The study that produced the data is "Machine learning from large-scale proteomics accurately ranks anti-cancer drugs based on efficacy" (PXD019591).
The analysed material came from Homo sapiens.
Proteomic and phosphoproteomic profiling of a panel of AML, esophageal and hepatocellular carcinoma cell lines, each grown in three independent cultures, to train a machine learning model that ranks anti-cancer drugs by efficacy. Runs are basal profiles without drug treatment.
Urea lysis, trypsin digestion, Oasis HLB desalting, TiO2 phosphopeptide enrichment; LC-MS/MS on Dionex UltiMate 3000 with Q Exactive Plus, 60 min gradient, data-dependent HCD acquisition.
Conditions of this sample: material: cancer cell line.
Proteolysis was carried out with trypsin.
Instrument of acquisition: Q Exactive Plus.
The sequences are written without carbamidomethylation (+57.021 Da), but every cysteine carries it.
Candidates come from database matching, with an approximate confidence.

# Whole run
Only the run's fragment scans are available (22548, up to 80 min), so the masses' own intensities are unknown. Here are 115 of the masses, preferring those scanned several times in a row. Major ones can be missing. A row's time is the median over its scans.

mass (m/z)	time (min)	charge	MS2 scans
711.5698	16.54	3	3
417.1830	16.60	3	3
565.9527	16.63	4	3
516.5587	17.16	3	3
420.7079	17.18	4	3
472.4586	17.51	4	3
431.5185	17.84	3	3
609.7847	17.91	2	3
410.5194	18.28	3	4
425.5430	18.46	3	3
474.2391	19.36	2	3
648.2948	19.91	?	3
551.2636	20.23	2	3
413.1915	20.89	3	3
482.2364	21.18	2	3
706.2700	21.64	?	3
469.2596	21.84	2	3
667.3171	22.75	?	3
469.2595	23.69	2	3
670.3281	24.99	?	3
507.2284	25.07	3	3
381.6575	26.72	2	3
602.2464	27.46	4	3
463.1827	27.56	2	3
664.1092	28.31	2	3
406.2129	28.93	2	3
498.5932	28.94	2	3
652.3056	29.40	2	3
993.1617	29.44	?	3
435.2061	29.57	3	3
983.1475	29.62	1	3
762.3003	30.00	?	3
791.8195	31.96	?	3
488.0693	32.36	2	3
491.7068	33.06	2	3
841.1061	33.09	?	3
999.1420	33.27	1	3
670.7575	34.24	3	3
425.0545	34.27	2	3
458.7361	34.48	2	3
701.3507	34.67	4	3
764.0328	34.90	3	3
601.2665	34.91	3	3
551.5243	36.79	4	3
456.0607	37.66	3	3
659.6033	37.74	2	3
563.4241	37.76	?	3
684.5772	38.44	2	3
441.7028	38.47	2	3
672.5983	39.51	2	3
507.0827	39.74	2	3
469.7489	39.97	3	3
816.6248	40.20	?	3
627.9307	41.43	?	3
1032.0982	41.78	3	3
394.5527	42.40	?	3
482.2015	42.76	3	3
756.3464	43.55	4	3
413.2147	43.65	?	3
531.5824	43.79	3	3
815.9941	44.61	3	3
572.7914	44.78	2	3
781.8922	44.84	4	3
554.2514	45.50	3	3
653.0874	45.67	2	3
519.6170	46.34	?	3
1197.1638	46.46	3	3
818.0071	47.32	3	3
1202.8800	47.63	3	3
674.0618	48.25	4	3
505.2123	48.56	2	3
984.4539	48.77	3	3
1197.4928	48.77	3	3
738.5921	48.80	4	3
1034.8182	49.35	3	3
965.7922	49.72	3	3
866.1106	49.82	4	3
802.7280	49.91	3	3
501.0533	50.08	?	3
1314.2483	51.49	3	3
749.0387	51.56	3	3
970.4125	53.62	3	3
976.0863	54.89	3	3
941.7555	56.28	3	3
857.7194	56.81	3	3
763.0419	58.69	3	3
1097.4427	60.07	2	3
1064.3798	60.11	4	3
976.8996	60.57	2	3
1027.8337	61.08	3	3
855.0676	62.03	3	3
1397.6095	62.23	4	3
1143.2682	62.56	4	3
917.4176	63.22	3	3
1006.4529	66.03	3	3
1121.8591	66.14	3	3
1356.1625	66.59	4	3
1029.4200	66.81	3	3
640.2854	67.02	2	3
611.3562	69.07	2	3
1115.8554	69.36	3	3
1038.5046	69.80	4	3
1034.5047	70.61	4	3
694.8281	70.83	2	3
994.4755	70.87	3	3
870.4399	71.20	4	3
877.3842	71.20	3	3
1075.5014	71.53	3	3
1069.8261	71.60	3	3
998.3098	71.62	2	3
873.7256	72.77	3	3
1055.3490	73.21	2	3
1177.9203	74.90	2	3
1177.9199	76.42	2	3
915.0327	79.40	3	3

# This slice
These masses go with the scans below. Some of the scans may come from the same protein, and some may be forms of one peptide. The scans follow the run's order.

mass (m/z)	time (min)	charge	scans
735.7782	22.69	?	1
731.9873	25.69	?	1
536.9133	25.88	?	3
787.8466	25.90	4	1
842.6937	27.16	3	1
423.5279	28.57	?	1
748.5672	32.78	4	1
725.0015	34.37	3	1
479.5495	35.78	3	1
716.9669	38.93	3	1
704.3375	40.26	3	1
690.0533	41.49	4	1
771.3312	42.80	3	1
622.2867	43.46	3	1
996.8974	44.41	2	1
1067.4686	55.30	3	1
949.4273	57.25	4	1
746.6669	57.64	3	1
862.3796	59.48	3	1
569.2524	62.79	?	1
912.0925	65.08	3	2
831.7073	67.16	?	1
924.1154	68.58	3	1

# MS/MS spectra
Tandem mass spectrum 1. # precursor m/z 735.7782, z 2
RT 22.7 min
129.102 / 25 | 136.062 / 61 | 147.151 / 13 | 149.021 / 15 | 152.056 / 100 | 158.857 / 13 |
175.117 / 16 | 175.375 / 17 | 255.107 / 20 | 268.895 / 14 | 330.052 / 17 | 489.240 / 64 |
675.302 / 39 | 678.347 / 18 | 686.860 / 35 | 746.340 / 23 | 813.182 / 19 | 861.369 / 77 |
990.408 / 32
Plausible peptides: {"GNT(+79.97)QEDAADGEQR": 0.99}
From: Apolipoprotein B receptor (APOBR, Q0VD83)
Annotated peaks:
y1+ 175.117
b3-H3PO4+ 255.107
y4+ 489.240
y6+ 675.302
y7+ 746.340
y8+ 861.369
y9+ 990.408

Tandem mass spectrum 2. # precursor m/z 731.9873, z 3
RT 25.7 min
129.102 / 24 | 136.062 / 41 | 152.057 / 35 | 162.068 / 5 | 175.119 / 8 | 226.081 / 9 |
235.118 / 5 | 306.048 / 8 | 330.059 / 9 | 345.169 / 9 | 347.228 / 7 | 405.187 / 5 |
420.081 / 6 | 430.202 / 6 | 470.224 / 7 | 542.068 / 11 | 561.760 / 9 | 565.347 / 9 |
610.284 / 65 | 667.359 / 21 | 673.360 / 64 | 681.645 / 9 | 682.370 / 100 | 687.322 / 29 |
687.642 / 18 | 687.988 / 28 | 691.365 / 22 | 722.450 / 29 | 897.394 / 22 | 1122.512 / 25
Plausible peptides: {"QS(+79.97)EKPHSTPPQSCTSDLSK": 0.35, "QSEKPHST(+79.97)PPQSCTSDLSK": 0.25, "QSEKPHS(+79.97)TPPQSCTSDLSK": 0.25}
From: Msx2-interacting protein (SPEN, Q96T58)
Annotated peaks (first sequence):
y1-H2O+ 129.102
b6-H3PO4++ 345.169
y3+ 347.228
y10++ 561.760
y11++ 610.284
y8+ 897.394
y10+ 1122.512

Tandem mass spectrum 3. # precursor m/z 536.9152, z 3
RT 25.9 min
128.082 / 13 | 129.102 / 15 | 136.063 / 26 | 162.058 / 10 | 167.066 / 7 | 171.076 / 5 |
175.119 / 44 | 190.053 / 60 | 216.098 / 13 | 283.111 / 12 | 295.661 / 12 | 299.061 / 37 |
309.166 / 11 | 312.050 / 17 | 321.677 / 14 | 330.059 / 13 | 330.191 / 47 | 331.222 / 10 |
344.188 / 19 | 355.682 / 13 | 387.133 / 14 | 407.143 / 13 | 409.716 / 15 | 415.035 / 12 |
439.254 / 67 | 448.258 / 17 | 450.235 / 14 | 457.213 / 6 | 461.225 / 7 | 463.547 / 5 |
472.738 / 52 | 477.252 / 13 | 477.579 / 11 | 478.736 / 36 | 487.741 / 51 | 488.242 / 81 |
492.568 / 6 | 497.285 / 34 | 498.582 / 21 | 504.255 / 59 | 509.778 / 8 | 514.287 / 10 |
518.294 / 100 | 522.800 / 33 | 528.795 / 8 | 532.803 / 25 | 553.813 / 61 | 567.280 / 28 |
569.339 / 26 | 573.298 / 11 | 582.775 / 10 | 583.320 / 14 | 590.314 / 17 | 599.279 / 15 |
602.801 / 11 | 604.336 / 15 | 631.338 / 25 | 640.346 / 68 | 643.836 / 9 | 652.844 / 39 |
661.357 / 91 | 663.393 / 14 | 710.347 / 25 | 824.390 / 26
Plausible peptides: {"(+42.01)-M(+15.99)NTAPSRPSPT(+79.97)RR": 0.45, "(+42.01)-M(+15.99)NTAPSRPS(+79.97)PTRR": 0.35, "(+42.01)-M(+15.99)NTAPS(+79.97)RPSPTRR": 0.15}
From: Nuclear receptor coactivator 5 (NCOA5, Q9HCD5)
Annotated peaks (first sequence):
a1+ 162.058
y1+ 175.119
b1+ 190.053
y2+ 331.222
b3-H2O+ 387.133
b8++ 457.213
prec-H3PO4+++ 504.255
y9-H3PO4++ 518.294
y10-H3PO4++ 553.813
y9++ 567.280
y10++ 602.801
y11-H3PO4++ 604.336
y12-H3PO4++ 661.357
y12++ 710.347

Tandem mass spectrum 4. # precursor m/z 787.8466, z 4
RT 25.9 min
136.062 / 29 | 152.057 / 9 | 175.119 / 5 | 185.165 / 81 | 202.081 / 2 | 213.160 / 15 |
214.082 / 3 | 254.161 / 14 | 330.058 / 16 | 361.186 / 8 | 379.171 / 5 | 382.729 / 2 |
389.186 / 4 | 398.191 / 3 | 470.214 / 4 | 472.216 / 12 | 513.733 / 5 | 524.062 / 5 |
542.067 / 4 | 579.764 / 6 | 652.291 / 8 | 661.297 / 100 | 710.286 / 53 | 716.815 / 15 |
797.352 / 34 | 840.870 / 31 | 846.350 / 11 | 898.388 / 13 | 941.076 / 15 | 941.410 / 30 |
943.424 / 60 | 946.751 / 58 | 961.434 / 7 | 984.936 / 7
Plausible peptides: {"LVPRPGSGSSSGSSNSGSQPGSHPGSQSGS(+79.97)GER": 0.35, "LVPRPGSGSSSGSSNSGSQPGSHPGSQS(+79.97)GSGER": 0.35, "LVPRPGSGSSSGSSNSGSQPGSHPGS(+79.97)QSGSGER": 0.20}
From: Mitogen-activated protein kinase kinase kinase kinase 4 (MAP4K4, O95819)
Annotated peaks (first sequence):
y1+ 175.119
a2+ 185.165
b2+ 213.160
PR internal 254.161
y3+ 361.186
b8++ 382.729
y10-H3PO4++ 472.216
y14-H3PO4++ 661.297
y14++ 710.286
y17-H3PO4++ 797.352
y18-H3PO4++ 840.870
y17++ 846.350
y20-H3PO4++ 941.410
y10-H3PO4+ 943.424
y21-H3PO4++ 984.936

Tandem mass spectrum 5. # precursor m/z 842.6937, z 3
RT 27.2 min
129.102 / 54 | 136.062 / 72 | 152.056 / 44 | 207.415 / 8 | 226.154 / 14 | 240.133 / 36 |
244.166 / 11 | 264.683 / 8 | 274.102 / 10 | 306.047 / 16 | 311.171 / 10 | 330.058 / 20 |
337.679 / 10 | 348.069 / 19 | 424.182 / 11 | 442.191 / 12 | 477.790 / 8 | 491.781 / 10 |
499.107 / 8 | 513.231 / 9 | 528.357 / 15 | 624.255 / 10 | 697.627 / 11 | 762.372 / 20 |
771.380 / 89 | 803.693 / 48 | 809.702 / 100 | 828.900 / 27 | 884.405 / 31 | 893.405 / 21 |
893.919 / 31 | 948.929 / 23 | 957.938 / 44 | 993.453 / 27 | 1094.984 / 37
Plausible peptides: no confident match

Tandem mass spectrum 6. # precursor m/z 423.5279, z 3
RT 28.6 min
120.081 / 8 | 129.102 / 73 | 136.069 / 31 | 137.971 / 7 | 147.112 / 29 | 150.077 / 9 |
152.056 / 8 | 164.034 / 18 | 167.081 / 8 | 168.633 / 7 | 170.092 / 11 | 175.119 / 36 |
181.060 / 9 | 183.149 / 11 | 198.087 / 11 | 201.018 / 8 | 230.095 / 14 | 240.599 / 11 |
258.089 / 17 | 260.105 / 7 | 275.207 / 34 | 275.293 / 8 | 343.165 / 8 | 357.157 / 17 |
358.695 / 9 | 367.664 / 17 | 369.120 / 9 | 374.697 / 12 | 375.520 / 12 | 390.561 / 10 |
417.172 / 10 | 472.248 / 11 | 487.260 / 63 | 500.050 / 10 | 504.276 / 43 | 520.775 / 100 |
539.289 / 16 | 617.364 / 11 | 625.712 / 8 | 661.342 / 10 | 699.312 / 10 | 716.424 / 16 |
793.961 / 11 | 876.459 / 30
Plausible peptides: {"S(+79.97)QPCVLNDKK": 0.99}
From: Protein FAM53B (FAM53B, Q14153)
Annotated peaks:
y1-H2O+ 129.102
y1+ 147.112
b2-H3PO4+ 198.087
y2+ 275.207
PCV internal 357.157
y8++ 487.260
y4+ 504.276
y5+ 617.364
PCVLND internal 699.312
y6+ 716.424
y7+ 876.459

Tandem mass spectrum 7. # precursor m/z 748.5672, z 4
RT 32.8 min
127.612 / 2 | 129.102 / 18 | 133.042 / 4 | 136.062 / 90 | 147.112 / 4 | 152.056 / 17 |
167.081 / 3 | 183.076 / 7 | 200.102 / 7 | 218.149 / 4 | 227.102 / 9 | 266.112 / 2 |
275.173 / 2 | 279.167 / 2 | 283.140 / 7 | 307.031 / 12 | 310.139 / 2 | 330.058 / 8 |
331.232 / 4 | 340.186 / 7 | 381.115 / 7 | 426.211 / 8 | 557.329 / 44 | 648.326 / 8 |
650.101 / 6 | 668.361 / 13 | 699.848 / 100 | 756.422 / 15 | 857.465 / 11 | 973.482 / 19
Plausible peptides: {"AQT(+79.97)PENKPGHMEQDEDSCTAQPELAK": 0.85}
From: Protein phosphatase Slingshot homolog 2 (SSH2, Q76I76)
Annotated peaks:
y1-H2O+ 129.102
imm C(cam) 133.042
y1+ 147.112
b2-NH3+ 183.076
b2+ 200.102
y2+ 218.149
y5++ 279.167
b3-H3PO4+ 283.140
y3+ 331.232
PEL internal 340.186
b3+ 381.115
y5+ 557.329
y6-NH3+ 668.361
y7+ 756.422
y8+ 857.465

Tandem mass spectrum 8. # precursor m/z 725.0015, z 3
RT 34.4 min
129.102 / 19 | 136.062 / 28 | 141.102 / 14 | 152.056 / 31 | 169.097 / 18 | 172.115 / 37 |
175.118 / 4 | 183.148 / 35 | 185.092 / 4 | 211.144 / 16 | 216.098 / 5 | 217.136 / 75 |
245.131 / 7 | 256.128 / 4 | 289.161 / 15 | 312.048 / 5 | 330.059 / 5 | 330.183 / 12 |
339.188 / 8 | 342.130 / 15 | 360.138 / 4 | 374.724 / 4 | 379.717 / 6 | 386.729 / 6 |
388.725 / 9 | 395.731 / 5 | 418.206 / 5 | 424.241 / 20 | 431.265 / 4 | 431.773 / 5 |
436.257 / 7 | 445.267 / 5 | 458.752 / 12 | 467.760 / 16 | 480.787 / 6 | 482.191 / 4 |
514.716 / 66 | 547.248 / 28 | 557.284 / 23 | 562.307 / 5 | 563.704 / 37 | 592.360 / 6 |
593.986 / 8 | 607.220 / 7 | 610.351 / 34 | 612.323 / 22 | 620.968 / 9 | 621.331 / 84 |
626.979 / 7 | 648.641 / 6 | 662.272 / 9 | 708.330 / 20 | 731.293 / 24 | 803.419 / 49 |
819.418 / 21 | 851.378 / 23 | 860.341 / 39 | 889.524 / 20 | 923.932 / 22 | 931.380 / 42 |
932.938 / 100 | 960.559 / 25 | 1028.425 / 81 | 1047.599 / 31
Plausible peptides: {"LPPRQPTVASPAES(+79.97)DEENR": 0.99}
From: DNA-binding protein SATB1 (SATB1, Q01826)
Annotated peaks:
PA-CO internal 141.102
PA internal 169.097
y1+ 175.118
a2+ 183.148
SP internal 185.092
b2+ 211.144
ASP internal 256.128
y2+ 289.161
b7-H2O++ 386.729
b7++ 395.731
y3+ 418.206
b8-H2O++ 436.257
b8++ 445.267
b9++ 480.787
y9-H3PO4++ 514.716
y4+ 547.248
y9++ 563.704
b5+ 592.360
y10++ 607.220
y5+ 662.272
y6-H3PO4+ 731.293
y7-H3PO4+ 860.341
b8+ 889.524
y8-H3PO4+ 931.380
y17-H3PO4++ 932.938
b9+ 960.559
y9-H3PO4+ 1028.425
b10+ 1047.599

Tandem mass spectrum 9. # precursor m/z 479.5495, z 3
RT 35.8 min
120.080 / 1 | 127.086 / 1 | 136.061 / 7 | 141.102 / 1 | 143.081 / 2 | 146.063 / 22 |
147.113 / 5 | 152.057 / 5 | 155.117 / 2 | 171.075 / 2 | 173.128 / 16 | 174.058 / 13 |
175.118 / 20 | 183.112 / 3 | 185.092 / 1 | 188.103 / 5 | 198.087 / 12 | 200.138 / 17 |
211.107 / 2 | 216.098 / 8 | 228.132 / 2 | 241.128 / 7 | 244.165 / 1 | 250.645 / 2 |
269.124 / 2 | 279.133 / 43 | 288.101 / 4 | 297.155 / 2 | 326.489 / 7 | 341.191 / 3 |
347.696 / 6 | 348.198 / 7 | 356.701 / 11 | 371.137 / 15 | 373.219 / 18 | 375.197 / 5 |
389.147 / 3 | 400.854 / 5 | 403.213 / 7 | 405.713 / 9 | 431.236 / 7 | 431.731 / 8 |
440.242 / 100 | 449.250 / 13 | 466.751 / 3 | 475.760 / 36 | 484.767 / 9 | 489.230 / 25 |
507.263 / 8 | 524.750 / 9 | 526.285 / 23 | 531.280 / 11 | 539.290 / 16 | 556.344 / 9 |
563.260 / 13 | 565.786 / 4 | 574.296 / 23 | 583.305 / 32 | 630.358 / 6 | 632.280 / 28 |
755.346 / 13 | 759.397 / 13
Plausible peptides: {"(+42.01)-MNTAPSRPS(+79.97)PTR": 0.95}
From: Nuclear receptor coactivator 5 (NCOA5, Q9HCD5)
Annotated peaks:
a1+ 146.063
b1+ 174.058
y1+ 175.118
PS internal 185.092
NT-CO internal 188.103
NT-H2O internal 198.087
NT internal 216.098
b2+ 288.101
PSR internal 341.191
y6-H3PO4++ 348.198
b3-H2O+ 371.137
y3+ 373.219
b3+ 389.147
y8-H3PO4++ 440.242
y9-H3PO4++ 475.760
y8++ 489.230
y9++ 524.750
y10-H3PO4++ 526.285
y5-H3PO4+ 539.290
y11-H3PO4++ 583.305

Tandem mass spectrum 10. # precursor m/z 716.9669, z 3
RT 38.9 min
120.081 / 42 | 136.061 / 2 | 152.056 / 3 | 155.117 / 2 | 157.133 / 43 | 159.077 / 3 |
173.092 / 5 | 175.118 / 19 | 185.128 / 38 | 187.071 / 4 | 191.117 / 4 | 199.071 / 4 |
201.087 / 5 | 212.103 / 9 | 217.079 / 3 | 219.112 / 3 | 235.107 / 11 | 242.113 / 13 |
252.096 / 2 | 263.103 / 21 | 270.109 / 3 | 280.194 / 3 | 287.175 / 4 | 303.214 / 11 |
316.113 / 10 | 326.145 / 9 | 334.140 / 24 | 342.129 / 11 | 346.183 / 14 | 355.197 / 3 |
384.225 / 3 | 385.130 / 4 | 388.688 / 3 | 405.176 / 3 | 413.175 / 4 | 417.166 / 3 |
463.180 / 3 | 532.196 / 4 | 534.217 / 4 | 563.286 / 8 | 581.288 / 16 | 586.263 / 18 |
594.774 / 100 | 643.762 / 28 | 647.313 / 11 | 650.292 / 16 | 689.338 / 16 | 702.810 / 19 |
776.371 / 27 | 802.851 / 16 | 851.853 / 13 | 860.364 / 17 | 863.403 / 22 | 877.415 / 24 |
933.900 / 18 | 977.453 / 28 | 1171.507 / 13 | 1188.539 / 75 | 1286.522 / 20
Plausible peptides: {"IAFDAESEPNNSSGS(+79.97)MEKR": 0.90, "IAFDAESEPNNSS(+79.97)GSMEKR": 0.10}
From: Engulfment and cell motility protein 1 (ELMO1, Q92556)
Annotated peaks (first sequence):
imm F 120.081
a2+ 157.133
DA-CO internal 159.077
AE-CO internal 173.092
y1+ 175.118
b2+ 185.128
DA internal 187.071
AF-CO internal 191.117
ES-H2O internal 199.071
AE internal 201.087
PN internal 212.103
ES internal 217.079
AF internal 219.112
FD-CO internal 235.107
FD internal 263.103
y2+ 303.214
DAE internal 316.113
PNN internal 326.145
AFD internal 334.140
y7-H3PO4++ 388.688
AFDA internal 405.176
PNNS internal 413.175
FDAE internal 463.180
y4+ 563.286
y11-H3PO4++ 594.774
y11++ 643.762
b6+ 647.313
y6-H3PO4+ 689.338
y13-H3PO4++ 702.810
y7-H3PO4+ 776.371
y15-H3PO4++ 802.851
y15++ 851.853
y16-H3PO4++ 860.364
y8-H3PO4+ 863.403
y17-H3PO4++ 933.900
y9-H3PO4+ 977.453
b11-NH3+ 1171.507
b11+ 1188.539
y11+ 1286.522

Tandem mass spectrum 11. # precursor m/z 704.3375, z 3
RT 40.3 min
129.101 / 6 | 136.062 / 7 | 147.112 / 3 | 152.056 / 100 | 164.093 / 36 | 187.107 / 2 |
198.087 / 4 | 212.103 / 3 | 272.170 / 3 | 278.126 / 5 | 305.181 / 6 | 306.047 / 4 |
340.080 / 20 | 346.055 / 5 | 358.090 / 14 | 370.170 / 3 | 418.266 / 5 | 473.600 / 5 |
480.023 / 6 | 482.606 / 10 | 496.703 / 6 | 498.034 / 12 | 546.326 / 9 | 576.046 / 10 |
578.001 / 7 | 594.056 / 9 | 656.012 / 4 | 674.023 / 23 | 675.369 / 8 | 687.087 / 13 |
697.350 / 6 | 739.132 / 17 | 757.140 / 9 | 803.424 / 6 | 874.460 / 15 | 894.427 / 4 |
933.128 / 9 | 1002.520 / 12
Plausible peptides: {"KQS(+79.97)EELQSVQAQEGALGTK": 0.65, "KQSEELQS(+79.97)VQAQEGALGTK": 0.35}
From: Centromere protein O (CENPO, Q9BU64)
Annotated peaks (first sequence):
y1-H2O+ 129.101
y1+ 147.112
y3+ 305.181
y4+ 418.266
b8-H2O++ 496.703
y6+ 546.326
y7+ 675.369
b6-H3PO4+ 697.350
y8+ 803.424
y9+ 874.460
y10+ 1002.520

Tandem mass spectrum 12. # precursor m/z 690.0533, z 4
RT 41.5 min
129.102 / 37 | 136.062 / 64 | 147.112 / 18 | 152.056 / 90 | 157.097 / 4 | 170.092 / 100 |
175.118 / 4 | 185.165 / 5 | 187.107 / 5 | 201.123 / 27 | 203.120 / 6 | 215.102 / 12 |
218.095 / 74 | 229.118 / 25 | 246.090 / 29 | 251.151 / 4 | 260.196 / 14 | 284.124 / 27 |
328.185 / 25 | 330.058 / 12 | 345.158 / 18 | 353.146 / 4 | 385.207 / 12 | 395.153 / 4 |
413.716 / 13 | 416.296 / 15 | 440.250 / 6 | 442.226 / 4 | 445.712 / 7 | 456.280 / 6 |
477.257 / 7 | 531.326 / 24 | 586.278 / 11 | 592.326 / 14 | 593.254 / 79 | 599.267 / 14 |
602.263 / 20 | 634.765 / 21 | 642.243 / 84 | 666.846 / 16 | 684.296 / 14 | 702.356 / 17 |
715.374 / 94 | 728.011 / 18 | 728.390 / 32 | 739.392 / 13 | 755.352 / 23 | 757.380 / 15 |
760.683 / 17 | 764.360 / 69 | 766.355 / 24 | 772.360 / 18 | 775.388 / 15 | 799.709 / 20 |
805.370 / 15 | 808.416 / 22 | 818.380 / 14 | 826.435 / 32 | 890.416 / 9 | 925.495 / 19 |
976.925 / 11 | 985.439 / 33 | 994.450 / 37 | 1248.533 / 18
Plausible peptides: {"NMVDLVNTHHLHS(+79.97)SSDDEDDRLK": 0.35, "NMVDLVNTHHLHSS(+79.97)SDDEDDRLK": 0.30, "NMVDLVNTHHLHSSS(+79.97)DDEDDRLK": 0.30}
From: Serine/threonine-protein phosphatase 6 regulatory subunit 1 (PPP6R1, Q9UPN7)
Annotated peaks (first sequence):
y1-H2O+ 129.102
y1+ 147.112
a2+ 218.095
b2+ 246.090
y2+ 260.196
b3+ 345.158
y3+ 416.296
y7++ 445.712
y4+ 531.326
y6-H2O+ 757.380
y6+ 775.388
y7+ 890.416
y17-H3PO4++ 994.450
y11-H3PO4+ 1248.533

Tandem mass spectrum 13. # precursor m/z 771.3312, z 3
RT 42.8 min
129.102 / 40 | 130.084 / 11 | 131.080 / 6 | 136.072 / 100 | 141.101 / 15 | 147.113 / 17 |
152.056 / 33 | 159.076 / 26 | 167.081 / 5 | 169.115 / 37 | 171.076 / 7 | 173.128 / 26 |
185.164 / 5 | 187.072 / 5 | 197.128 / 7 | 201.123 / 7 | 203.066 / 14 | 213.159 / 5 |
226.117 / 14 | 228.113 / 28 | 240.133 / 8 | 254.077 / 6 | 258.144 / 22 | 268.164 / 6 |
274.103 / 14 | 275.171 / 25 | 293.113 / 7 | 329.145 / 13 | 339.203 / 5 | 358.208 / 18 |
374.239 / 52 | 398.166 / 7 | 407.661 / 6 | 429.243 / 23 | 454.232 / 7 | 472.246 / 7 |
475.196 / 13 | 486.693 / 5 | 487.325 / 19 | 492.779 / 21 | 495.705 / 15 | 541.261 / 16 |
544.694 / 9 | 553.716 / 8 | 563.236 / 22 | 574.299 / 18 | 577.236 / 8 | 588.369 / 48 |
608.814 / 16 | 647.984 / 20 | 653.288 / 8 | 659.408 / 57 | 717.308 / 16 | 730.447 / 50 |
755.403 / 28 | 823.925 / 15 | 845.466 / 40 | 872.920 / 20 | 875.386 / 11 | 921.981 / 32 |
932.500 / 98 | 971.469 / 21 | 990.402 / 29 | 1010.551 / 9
Plausible peptides: {"TGS(+79.97)TSSKEDDYESDAATIVQK": 0.40, "TGSTS(+79.97)SKEDDYESDAATIVQK": 0.20, "TGST(+79.97)SSKEDDYESDAATIVQK": 0.20, "TGSTSS(+79.97)KEDDYESDAATIVQK": 0.15}
From: E3 ubiquitin-protein ligase UBR4 (UBR4, Q5T4S7)
Annotated peaks (first sequence):
y1-H2O+ 129.102
y1-NH3+ 130.084
a2+ 131.080
y1+ 147.113
b2+ 159.076
IV-CO internal 185.164
DA internal 187.072
SD internal 203.066
IV internal 213.159
y2-NH3+ 258.144
SDA internal 274.103
y2+ 275.171
YE internal 293.113
b4-H3PO4+ 329.145
y3+ 374.239
y4+ 487.325
b10-H3PO4++ 495.705
b10++ 544.694
b11-H3PO4++ 577.236
y5+ 588.369
y6+ 659.408
y7+ 730.447
y8+ 845.466
b9-H3PO4+ 875.386
y9+ 932.500
b10-H3PO4+ 990.402

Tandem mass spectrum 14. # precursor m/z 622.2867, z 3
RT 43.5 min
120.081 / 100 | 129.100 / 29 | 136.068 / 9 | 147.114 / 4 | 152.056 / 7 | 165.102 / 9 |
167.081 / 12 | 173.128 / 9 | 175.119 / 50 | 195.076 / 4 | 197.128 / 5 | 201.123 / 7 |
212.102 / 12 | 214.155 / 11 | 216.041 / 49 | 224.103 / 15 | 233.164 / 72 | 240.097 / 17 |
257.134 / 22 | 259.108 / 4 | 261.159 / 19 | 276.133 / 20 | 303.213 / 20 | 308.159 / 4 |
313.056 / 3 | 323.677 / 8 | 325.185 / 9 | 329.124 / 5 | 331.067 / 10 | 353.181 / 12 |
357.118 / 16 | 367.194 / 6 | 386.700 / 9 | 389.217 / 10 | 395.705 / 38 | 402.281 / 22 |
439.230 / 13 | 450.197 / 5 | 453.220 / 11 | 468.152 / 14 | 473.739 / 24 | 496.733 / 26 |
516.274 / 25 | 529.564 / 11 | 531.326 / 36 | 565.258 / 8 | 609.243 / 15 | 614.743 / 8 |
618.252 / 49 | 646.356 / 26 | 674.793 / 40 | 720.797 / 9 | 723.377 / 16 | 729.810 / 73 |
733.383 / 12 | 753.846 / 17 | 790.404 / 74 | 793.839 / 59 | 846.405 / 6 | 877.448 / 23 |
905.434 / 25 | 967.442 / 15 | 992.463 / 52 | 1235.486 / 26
Plausible peptides: {"LFQQIY(+79.97)SDGSDEVKR": 0.99}
From: Protein SGT1 homolog (SUGT1, Q9Y2Z0)
Annotated peaks:
imm F 120.081
y1+ 175.119
imm Y(ph) 216.041
a2+ 233.164
b2+ 261.159
FQ internal 276.133
y2+ 303.213
Y(+79.97)S-H2O internal 313.056
y5++ 323.677
IY(+79.97)-CO internal 329.124
Y(+79.97)S internal 331.067
IY(+79.97) internal 357.118
y6++ 367.194
y7-H2O++ 386.700
b3+ 389.217
y7++ 395.705
y3+ 402.281
y8++ 453.220
y9++ 496.733
y4+ 531.326
y10-H2O++ 609.243
y10++ 618.252
y5+ 646.356
y11++ 674.793
y12-H2O++ 729.810
y6+ 733.383
y7+ 790.404
y13-H2O++ 793.839
y8+ 905.434
y9+ 992.463
y10+ 1235.486

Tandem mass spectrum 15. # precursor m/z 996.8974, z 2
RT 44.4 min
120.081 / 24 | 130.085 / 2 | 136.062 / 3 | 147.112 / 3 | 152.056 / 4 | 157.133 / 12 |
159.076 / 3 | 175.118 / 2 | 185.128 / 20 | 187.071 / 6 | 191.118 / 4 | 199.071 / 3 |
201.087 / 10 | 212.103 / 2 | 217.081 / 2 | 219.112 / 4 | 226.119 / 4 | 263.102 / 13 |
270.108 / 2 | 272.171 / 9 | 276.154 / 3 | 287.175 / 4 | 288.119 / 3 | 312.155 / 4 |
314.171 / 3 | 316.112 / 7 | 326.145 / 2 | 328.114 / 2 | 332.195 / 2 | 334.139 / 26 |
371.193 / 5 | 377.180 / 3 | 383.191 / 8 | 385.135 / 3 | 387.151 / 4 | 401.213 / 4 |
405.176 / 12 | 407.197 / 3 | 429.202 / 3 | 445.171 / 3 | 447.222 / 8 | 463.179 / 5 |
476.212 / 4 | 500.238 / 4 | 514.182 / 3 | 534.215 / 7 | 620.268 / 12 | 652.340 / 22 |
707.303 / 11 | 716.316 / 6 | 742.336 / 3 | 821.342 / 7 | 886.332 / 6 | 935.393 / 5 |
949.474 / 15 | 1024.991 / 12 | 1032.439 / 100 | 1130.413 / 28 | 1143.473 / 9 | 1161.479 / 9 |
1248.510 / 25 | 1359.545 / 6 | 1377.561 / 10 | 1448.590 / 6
Compared with scan 10, this peptide measures about 156.10 Da lighter. Shared peaks include scan 10's b2+. Shifted by that mass: scan 10's y2+ to 147.112 (y1+ here), y4+ to 407.197 (y3+ here), y11+ to 1130.413 (y10+ here).
Plausible peptides: {"IAFDAESEPNNSSGS(+79.97)MEK": 0.80, "IAFDAESEPNNSS(+79.97)GSMEK": 0.15}
From: Engulfment and cell motility protein 1 (ELMO1, Q92556)
Annotated peaks (first sequence):
imm F 120.081
y1-NH3+ 130.085
y1+ 147.112
a2+ 157.133
DA-CO internal 159.076
b2+ 185.128
DA internal 187.071
AF-CO internal 191.118
ES-H2O internal 199.071
AE internal 201.087
PN internal 212.103
ES internal 217.081
AF internal 219.112
FD internal 263.102
AES-H2O internal 270.108
y2+ 276.154
AES internal 288.119
DAE internal 316.112
PNN internal 326.145
b3+ 332.195
AFD internal 334.139
AFDA internal 405.176
y3+ 407.197
b4+ 447.222
FDAE internal 463.179
y4-H3PO4+ 476.212
y6-H3PO4+ 620.268
y7-H3PO4+ 707.303
b7-H2O+ 716.316
y8-H3PO4+ 821.342
y9-H3PO4+ 935.393
y10-H3PO4+ 1032.439
y10+ 1130.413
y11-H3PO4+ 1161.479
y12-H3PO4+ 1248.510
y13-H3PO4+ 1377.561
y14-H3PO4+ 1448.590

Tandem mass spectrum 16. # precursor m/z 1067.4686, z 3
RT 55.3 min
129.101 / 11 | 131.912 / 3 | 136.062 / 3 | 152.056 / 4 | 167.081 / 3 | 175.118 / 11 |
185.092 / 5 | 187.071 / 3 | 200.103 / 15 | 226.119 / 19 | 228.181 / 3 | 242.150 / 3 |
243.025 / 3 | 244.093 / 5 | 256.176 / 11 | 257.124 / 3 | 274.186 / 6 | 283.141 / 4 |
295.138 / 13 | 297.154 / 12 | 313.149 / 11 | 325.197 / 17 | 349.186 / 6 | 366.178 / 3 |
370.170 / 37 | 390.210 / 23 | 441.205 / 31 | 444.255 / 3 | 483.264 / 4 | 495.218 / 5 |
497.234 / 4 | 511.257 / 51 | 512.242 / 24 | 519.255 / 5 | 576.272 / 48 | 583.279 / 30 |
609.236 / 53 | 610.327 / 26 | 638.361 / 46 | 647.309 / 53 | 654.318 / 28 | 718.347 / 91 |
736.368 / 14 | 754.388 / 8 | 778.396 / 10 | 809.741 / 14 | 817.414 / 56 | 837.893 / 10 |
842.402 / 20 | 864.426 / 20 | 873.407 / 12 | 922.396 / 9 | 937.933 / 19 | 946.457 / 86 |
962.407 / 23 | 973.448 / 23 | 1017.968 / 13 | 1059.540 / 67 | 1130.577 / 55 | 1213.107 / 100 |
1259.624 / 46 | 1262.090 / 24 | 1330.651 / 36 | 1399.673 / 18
Plausible peptides: {"RVS(+79.97)GEPQQSGDGSLS(+79.97)PQAEAIEVAAGESAGR": 0.65, "RVS(+79.97)GEPQQSGDGS(+79.97)LSPQAEAIEVAAGESAGR": 0.25, "RVS(+79.97)GEPQQS(+79.97)GDGSLSPQAEAIEVAAGESAGR": 0.10}
From: Chloride intracellular channel protein 6 (CLIC6, Q96NY7)
Annotated peaks (first sequence):
y1+ 175.118
GE internal 187.071
QA internal 200.103
PQ internal 226.119
a2+ 228.181
VAA internal 242.150
b2+ 256.176
QQ internal 257.124
PQA internal 297.154
b3-H3PO4+ 325.197
y4+ 390.210
PQQS internal 441.205
PQAEA internal 497.234
b5-H3PO4+ 511.257
y5+ 519.255
y6+ 576.272
b5+ 609.236
y7+ 647.309
y8+ 718.347
b7-H3PO4+ 736.368
y9+ 817.414
b8-H3PO4+ 864.426
b18-H3PO4++ 922.396
y10+ 946.457
b8+ 962.407
y11+ 1059.540
y12+ 1130.577
y13+ 1259.624
y14+ 1330.651

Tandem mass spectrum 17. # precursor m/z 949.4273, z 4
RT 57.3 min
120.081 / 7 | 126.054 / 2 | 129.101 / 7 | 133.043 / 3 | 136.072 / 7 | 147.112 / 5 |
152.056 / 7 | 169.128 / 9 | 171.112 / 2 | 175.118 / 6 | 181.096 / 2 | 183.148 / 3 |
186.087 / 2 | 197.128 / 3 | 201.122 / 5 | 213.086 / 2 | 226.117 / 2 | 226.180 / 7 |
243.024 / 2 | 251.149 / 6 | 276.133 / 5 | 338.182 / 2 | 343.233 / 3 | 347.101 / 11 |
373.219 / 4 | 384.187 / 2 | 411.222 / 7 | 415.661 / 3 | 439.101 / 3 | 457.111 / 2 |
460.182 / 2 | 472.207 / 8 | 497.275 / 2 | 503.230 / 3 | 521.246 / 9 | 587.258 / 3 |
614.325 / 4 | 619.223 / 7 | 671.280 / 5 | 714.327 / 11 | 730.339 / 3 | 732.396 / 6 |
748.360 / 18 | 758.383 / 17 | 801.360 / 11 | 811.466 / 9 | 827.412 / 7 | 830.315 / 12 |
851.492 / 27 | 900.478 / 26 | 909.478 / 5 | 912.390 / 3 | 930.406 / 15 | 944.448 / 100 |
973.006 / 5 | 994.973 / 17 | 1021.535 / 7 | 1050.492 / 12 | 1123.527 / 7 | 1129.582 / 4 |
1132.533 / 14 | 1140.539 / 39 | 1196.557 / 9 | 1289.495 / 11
Plausible peptides: {"LHSS(+79.97)NPNLCADIEFQTPPSHLTDPLESSTDYTK": 0.85, "LHS(+79.97)SNPNLCADIEFQTPPSHLTDPLESSTDYTK": 0.15}
From: Oxysterol-binding protein-related protein 6 (OSBPL6, Q9BZF3)
Annotated peaks (first sequence):
imm F 120.081
y1-H2O+ 129.101
imm C(cam) 133.043
y1+ 147.112
DP internal 213.086
b2+ 251.149
FQ internal 276.133
b3+ 338.182
CAD internal 347.101
y3+ 411.222
b7++ 415.661
LCAD internal 460.182
b8++ 472.207
b9-H3PO4++ 503.230
b5-H3PO4+ 521.246
b5+ 619.223
PNLCAD internal 671.280
y6+ 714.327
y7+ 801.360
b7+ 830.315
y8-H2O+ 912.390
y8+ 930.406
y17++ 944.448
y18++ 994.973
y19-NH3++ 1050.492
y20++ 1132.533
y10+ 1140.539
b11+ 1289.495

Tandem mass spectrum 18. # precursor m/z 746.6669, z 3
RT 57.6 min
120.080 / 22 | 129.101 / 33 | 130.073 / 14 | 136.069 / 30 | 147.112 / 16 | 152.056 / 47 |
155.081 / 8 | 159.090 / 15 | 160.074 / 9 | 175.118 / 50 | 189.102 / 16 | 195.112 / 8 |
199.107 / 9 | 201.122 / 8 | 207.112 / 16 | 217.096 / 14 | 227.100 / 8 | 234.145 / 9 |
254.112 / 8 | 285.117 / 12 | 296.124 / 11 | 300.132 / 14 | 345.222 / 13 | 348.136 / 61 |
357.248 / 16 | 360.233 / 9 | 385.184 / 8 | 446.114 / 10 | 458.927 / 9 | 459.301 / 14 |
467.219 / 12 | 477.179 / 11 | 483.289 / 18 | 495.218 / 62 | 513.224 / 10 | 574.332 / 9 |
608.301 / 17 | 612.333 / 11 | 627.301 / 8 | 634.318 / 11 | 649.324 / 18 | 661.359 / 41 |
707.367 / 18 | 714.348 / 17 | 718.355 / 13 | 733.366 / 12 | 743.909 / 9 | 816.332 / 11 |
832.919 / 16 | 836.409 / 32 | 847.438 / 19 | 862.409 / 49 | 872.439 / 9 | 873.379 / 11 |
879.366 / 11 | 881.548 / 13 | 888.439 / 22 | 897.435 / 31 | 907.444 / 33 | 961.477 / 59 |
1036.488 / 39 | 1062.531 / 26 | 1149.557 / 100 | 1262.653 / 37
Plausible peptides: {"S(+79.97)FMESGGTVLSTNWSDVGKR": 0.98}
From: Protein SGT1 homolog (SUGT1, Q9Y2Z0)
Annotated peaks:
imm F 120.080
imm W 159.090
y1+ 175.118
b2-H3PO4+ 217.096
b3-H3PO4+ 348.136
y3+ 360.233
b3+ 446.114
y4+ 459.301
b4-H3PO4+ 477.179
y5+ 574.332
y6+ 661.359
y7+ 847.438
y8+ 961.477
y9+ 1062.531
y10+ 1149.557
y11+ 1262.653

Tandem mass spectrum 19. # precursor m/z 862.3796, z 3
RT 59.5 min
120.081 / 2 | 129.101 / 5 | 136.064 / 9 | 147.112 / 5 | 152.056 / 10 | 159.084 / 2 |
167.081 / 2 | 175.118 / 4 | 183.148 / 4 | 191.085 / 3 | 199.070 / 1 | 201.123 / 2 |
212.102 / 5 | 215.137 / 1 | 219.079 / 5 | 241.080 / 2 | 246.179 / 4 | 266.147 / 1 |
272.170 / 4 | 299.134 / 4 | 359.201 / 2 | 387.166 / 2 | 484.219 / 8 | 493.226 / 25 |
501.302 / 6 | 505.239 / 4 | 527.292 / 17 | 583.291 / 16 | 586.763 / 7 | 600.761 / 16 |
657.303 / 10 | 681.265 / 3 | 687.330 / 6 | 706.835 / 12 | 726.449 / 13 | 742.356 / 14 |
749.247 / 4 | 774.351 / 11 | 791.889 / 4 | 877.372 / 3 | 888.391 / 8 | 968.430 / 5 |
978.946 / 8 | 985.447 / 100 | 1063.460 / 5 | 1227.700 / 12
Plausible peptides: {"SMVS(+79.97)PVPS(+79.97)PTGTISVPNSCPASPR": 0.40, "SMVS(+79.97)PVPSPTGTIS(+79.97)VPNSCPASPR": 0.30, "SMVS(+79.97)PVPSPTGT(+79.97)ISVPNSCPASPR": 0.15, "SMVS(+79.97)PVPSPT(+79.97)GTISVPNSCPASPR": 0.05}
From: Forkhead box protein K1 (FOXK1, P85037)
Annotated peaks (first sequence):
y1+ 175.118
a2+ 191.085
IS internal 201.123
PN internal 212.102
TI internal 215.137
b2+ 219.079
y2+ 272.170
PNS internal 299.134
y3+ 359.201
b4-H3PO4+ 387.166
b5-H3PO4+ 484.219
y9++ 493.226
y5+ 527.292
b6-H3PO4+ 583.291
b6+ 681.265
y7+ 774.351
y8+ 888.391
y9-NH3+ 968.430
y9+ 985.447

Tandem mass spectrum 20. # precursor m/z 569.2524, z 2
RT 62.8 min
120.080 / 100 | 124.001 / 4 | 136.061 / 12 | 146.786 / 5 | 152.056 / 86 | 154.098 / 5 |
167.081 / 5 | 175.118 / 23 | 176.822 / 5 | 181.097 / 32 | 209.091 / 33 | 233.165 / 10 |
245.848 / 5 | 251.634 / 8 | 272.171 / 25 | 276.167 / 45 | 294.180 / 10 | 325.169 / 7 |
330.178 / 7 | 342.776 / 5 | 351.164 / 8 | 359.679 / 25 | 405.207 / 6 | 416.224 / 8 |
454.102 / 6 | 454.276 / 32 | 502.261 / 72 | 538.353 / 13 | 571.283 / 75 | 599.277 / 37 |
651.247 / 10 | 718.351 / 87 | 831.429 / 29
Plausible peptides: {"(-17.03)-QPLFS(+79.97)PETR": 0.99}
From: Protein FAM110A (FAM110A, Q9BQ89)
Annotated peaks:
imm F 120.080
y1+ 175.118
a2+ 181.097
b2+ 209.091
y4++ 251.634
y2+ 276.167
a3+ 294.180
y6-H3PO4++ 359.679
y3+ 405.207
y7-H3PO4++ 416.224
y4+ 502.261
y5-H3PO4+ 571.283
y5-H2O+ 651.247
y6-H3PO4+ 718.351
y7-H3PO4+ 831.429

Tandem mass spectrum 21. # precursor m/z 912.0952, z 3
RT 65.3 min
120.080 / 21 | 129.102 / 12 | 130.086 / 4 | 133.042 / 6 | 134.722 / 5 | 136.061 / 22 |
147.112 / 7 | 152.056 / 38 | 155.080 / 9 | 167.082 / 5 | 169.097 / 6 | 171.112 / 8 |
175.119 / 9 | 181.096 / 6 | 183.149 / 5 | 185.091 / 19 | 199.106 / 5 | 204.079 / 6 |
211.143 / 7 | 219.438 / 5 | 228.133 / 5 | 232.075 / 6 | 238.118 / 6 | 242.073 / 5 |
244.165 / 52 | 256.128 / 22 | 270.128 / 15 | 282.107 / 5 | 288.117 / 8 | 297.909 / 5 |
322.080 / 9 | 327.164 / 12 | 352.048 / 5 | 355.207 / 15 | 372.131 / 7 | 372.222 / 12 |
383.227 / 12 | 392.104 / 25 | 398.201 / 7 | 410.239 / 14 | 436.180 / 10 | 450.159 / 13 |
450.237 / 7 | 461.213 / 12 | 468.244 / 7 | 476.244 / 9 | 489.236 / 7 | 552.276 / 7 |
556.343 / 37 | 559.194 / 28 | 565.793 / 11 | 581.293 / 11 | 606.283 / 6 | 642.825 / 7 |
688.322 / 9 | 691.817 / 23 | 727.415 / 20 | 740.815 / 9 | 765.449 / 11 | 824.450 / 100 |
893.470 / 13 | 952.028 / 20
Plausible peptides: unassigned

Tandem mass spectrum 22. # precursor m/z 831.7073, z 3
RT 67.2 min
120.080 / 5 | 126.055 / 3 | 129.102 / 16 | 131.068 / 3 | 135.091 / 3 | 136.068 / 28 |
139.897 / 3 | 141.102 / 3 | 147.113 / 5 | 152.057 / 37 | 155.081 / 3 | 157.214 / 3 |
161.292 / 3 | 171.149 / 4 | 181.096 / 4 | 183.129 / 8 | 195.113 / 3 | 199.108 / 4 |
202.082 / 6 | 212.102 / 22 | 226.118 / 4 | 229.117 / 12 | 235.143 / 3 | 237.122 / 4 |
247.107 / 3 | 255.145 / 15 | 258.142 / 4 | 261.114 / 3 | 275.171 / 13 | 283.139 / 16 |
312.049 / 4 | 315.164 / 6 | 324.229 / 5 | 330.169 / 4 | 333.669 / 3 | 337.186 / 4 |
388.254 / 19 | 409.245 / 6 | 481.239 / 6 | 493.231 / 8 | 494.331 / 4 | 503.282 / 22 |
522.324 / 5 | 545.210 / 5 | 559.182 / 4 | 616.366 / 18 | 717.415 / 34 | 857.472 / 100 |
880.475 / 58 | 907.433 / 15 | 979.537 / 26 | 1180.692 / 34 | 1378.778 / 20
Plausible peptides: {"NSITDS(+79.97)QMDDVEVVYTIDIQK": 0.65, "NSIT(+79.97)DSQMDDVEVVYTIDIQK": 0.30}
From: BRCA1-A complex subunit Abraxas 1 (ABRAXAS1, Q6UWZ7)
Annotated peaks (first sequence):
y1-H2O+ 129.102
y1+ 147.113
b2+ 202.082
y2-NH3+ 258.142
y2+ 275.171
b3+ 315.164
y3+ 388.254
YTID internal 493.231
y4+ 503.282
y5+ 616.366
y6+ 717.415
y7+ 880.475
y8+ 979.537

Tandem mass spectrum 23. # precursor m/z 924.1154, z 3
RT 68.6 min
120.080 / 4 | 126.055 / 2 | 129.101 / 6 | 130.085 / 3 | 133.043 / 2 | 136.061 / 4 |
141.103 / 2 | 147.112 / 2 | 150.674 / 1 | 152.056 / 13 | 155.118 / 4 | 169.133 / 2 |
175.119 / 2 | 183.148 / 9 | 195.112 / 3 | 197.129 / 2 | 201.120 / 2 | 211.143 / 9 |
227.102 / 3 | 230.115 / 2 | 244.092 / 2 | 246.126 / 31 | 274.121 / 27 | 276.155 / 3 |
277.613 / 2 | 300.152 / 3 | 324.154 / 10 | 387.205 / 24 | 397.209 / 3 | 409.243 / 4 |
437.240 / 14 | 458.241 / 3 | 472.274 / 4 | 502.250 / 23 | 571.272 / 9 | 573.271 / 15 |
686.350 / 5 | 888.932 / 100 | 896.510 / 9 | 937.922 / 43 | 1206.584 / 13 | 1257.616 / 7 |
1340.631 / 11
Plausible peptides: {"CLLADLPLPPELPGGDDLSKS(+79.97)PEEK": 0.85}
From: Cyclin-dependent kinase 13 (CDK13, Q14004)
Annotated peaks:
y1-H2O+ 129.101
y1-NH3+ 130.085
a1+ 133.043
y1+ 147.112
LP-CO internal 183.148
PP internal 195.112
LS internal 201.120
LP internal 211.143
PE internal 227.102
a2+ 246.126
b2+ 274.121
y2+ 276.155
LAD internal 300.152
PPE internal 324.154
b3+ 387.205
ADLP internal 397.209
LPPE internal 437.240
b4+ 458.241
y4+ 502.250
y5-H3PO4+ 571.272
b5+ 573.271
b6+ 686.350
y17-H3PO4++ 888.932
y17++ 937.922
y13-H3PO4+ 1340.631

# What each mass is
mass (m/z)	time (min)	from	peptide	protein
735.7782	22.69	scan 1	GNT(+79.97)QEDAADGEQR	APOBR
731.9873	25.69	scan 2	QS(+79.97)EKPHSTPPQSCTSDLSK (site uncertain)	SPEN
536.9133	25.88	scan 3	(+42.01)-M(+15.99)NTAPSRPSPT(+79.97)RR (site uncertain)	NCOA5
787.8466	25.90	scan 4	LVPRPGSGSSSGSSNSGSQPGSHPGSQSGS(+79.97)GER (site uncertain)	MAP4K4
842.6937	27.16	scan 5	unassigned	-
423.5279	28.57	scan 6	S(+79.97)QPCVLNDKK	FAM53B
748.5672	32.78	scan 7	AQT(+79.97)PENKPGHMEQDEDSCTAQPELAK	SSH2
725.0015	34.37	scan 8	LPPRQPTVASPAES(+79.97)DEENR	SATB1
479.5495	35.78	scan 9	(+42.01)-MNTAPSRPS(+79.97)PTR	NCOA5
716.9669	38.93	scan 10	IAFDAESEPNNSSGS(+79.97)MEKR (site uncertain)	ELMO1
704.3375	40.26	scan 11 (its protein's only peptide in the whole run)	KQS(+79.97)EELQSVQAQEGALGTK (site uncertain)	CENPO (rests on one peptide)
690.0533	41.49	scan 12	NMVDLVNTHHLHS(+79.97)SSDDEDDRLK (site uncertain)	PPP6R1
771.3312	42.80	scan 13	TGS(+79.97)TSSKEDDYESDAATIVQK (site uncertain)	UBR4
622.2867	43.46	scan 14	LFQQIY(+79.97)SDGSDEVKR	SUGT1
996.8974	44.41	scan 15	IAFDAESEPNNSSGS(+79.97)MEK (site uncertain)	ELMO1
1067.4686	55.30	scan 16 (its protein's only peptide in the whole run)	RVS(+79.97)GEPQQSGDGSLS(+79.97)PQAEAIEVAAGESAGR (site uncertain)	CLIC6 (rests on one peptide)
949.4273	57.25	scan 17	LHSS(+79.97)NPNLCADIEFQTPPSHLTDPLESSTDYTK (site uncertain)	OSBPL6
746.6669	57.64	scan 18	S(+79.97)FMESGGTVLSTNWSDVGKR	SUGT1
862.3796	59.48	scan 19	SMVS(+79.97)PVPS(+79.97)PTGTISVPNSCPASPR (site uncertain)	FOXK1
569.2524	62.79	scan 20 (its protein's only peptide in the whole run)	(-17.03)-QPLFS(+79.97)PETR	FAM110A (rests on one peptide)
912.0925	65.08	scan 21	unassigned	-
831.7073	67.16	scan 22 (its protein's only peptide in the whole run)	NSITDS(+79.97)QMDDVEVVYTIDIQK (site uncertain)	ABRAXAS1 (rests on one peptide)
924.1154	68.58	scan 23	CLLADLPLPPELPGGDDLSKS(+79.97)PEEK	CDK13

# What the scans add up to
- Scans 3 and 9: 2 peptides of Nuclear receptor coactivator 5 (NCOA5, Q9HCD5). These scans cover residues 1-13 of its 579 residues.
- Scans 10 and 15: 2 peptides of Engulfment and cell motility protein 1 (ELMO1, Q92556). These scans cover residues 330-348 of its 727 residues.
- Scans 14 and 18: 2 peptides of Protein SGT1 homolog (SUGT1, Q9Y2Z0). These scans cover residues 312-326 and 331-350 of its 365 residues.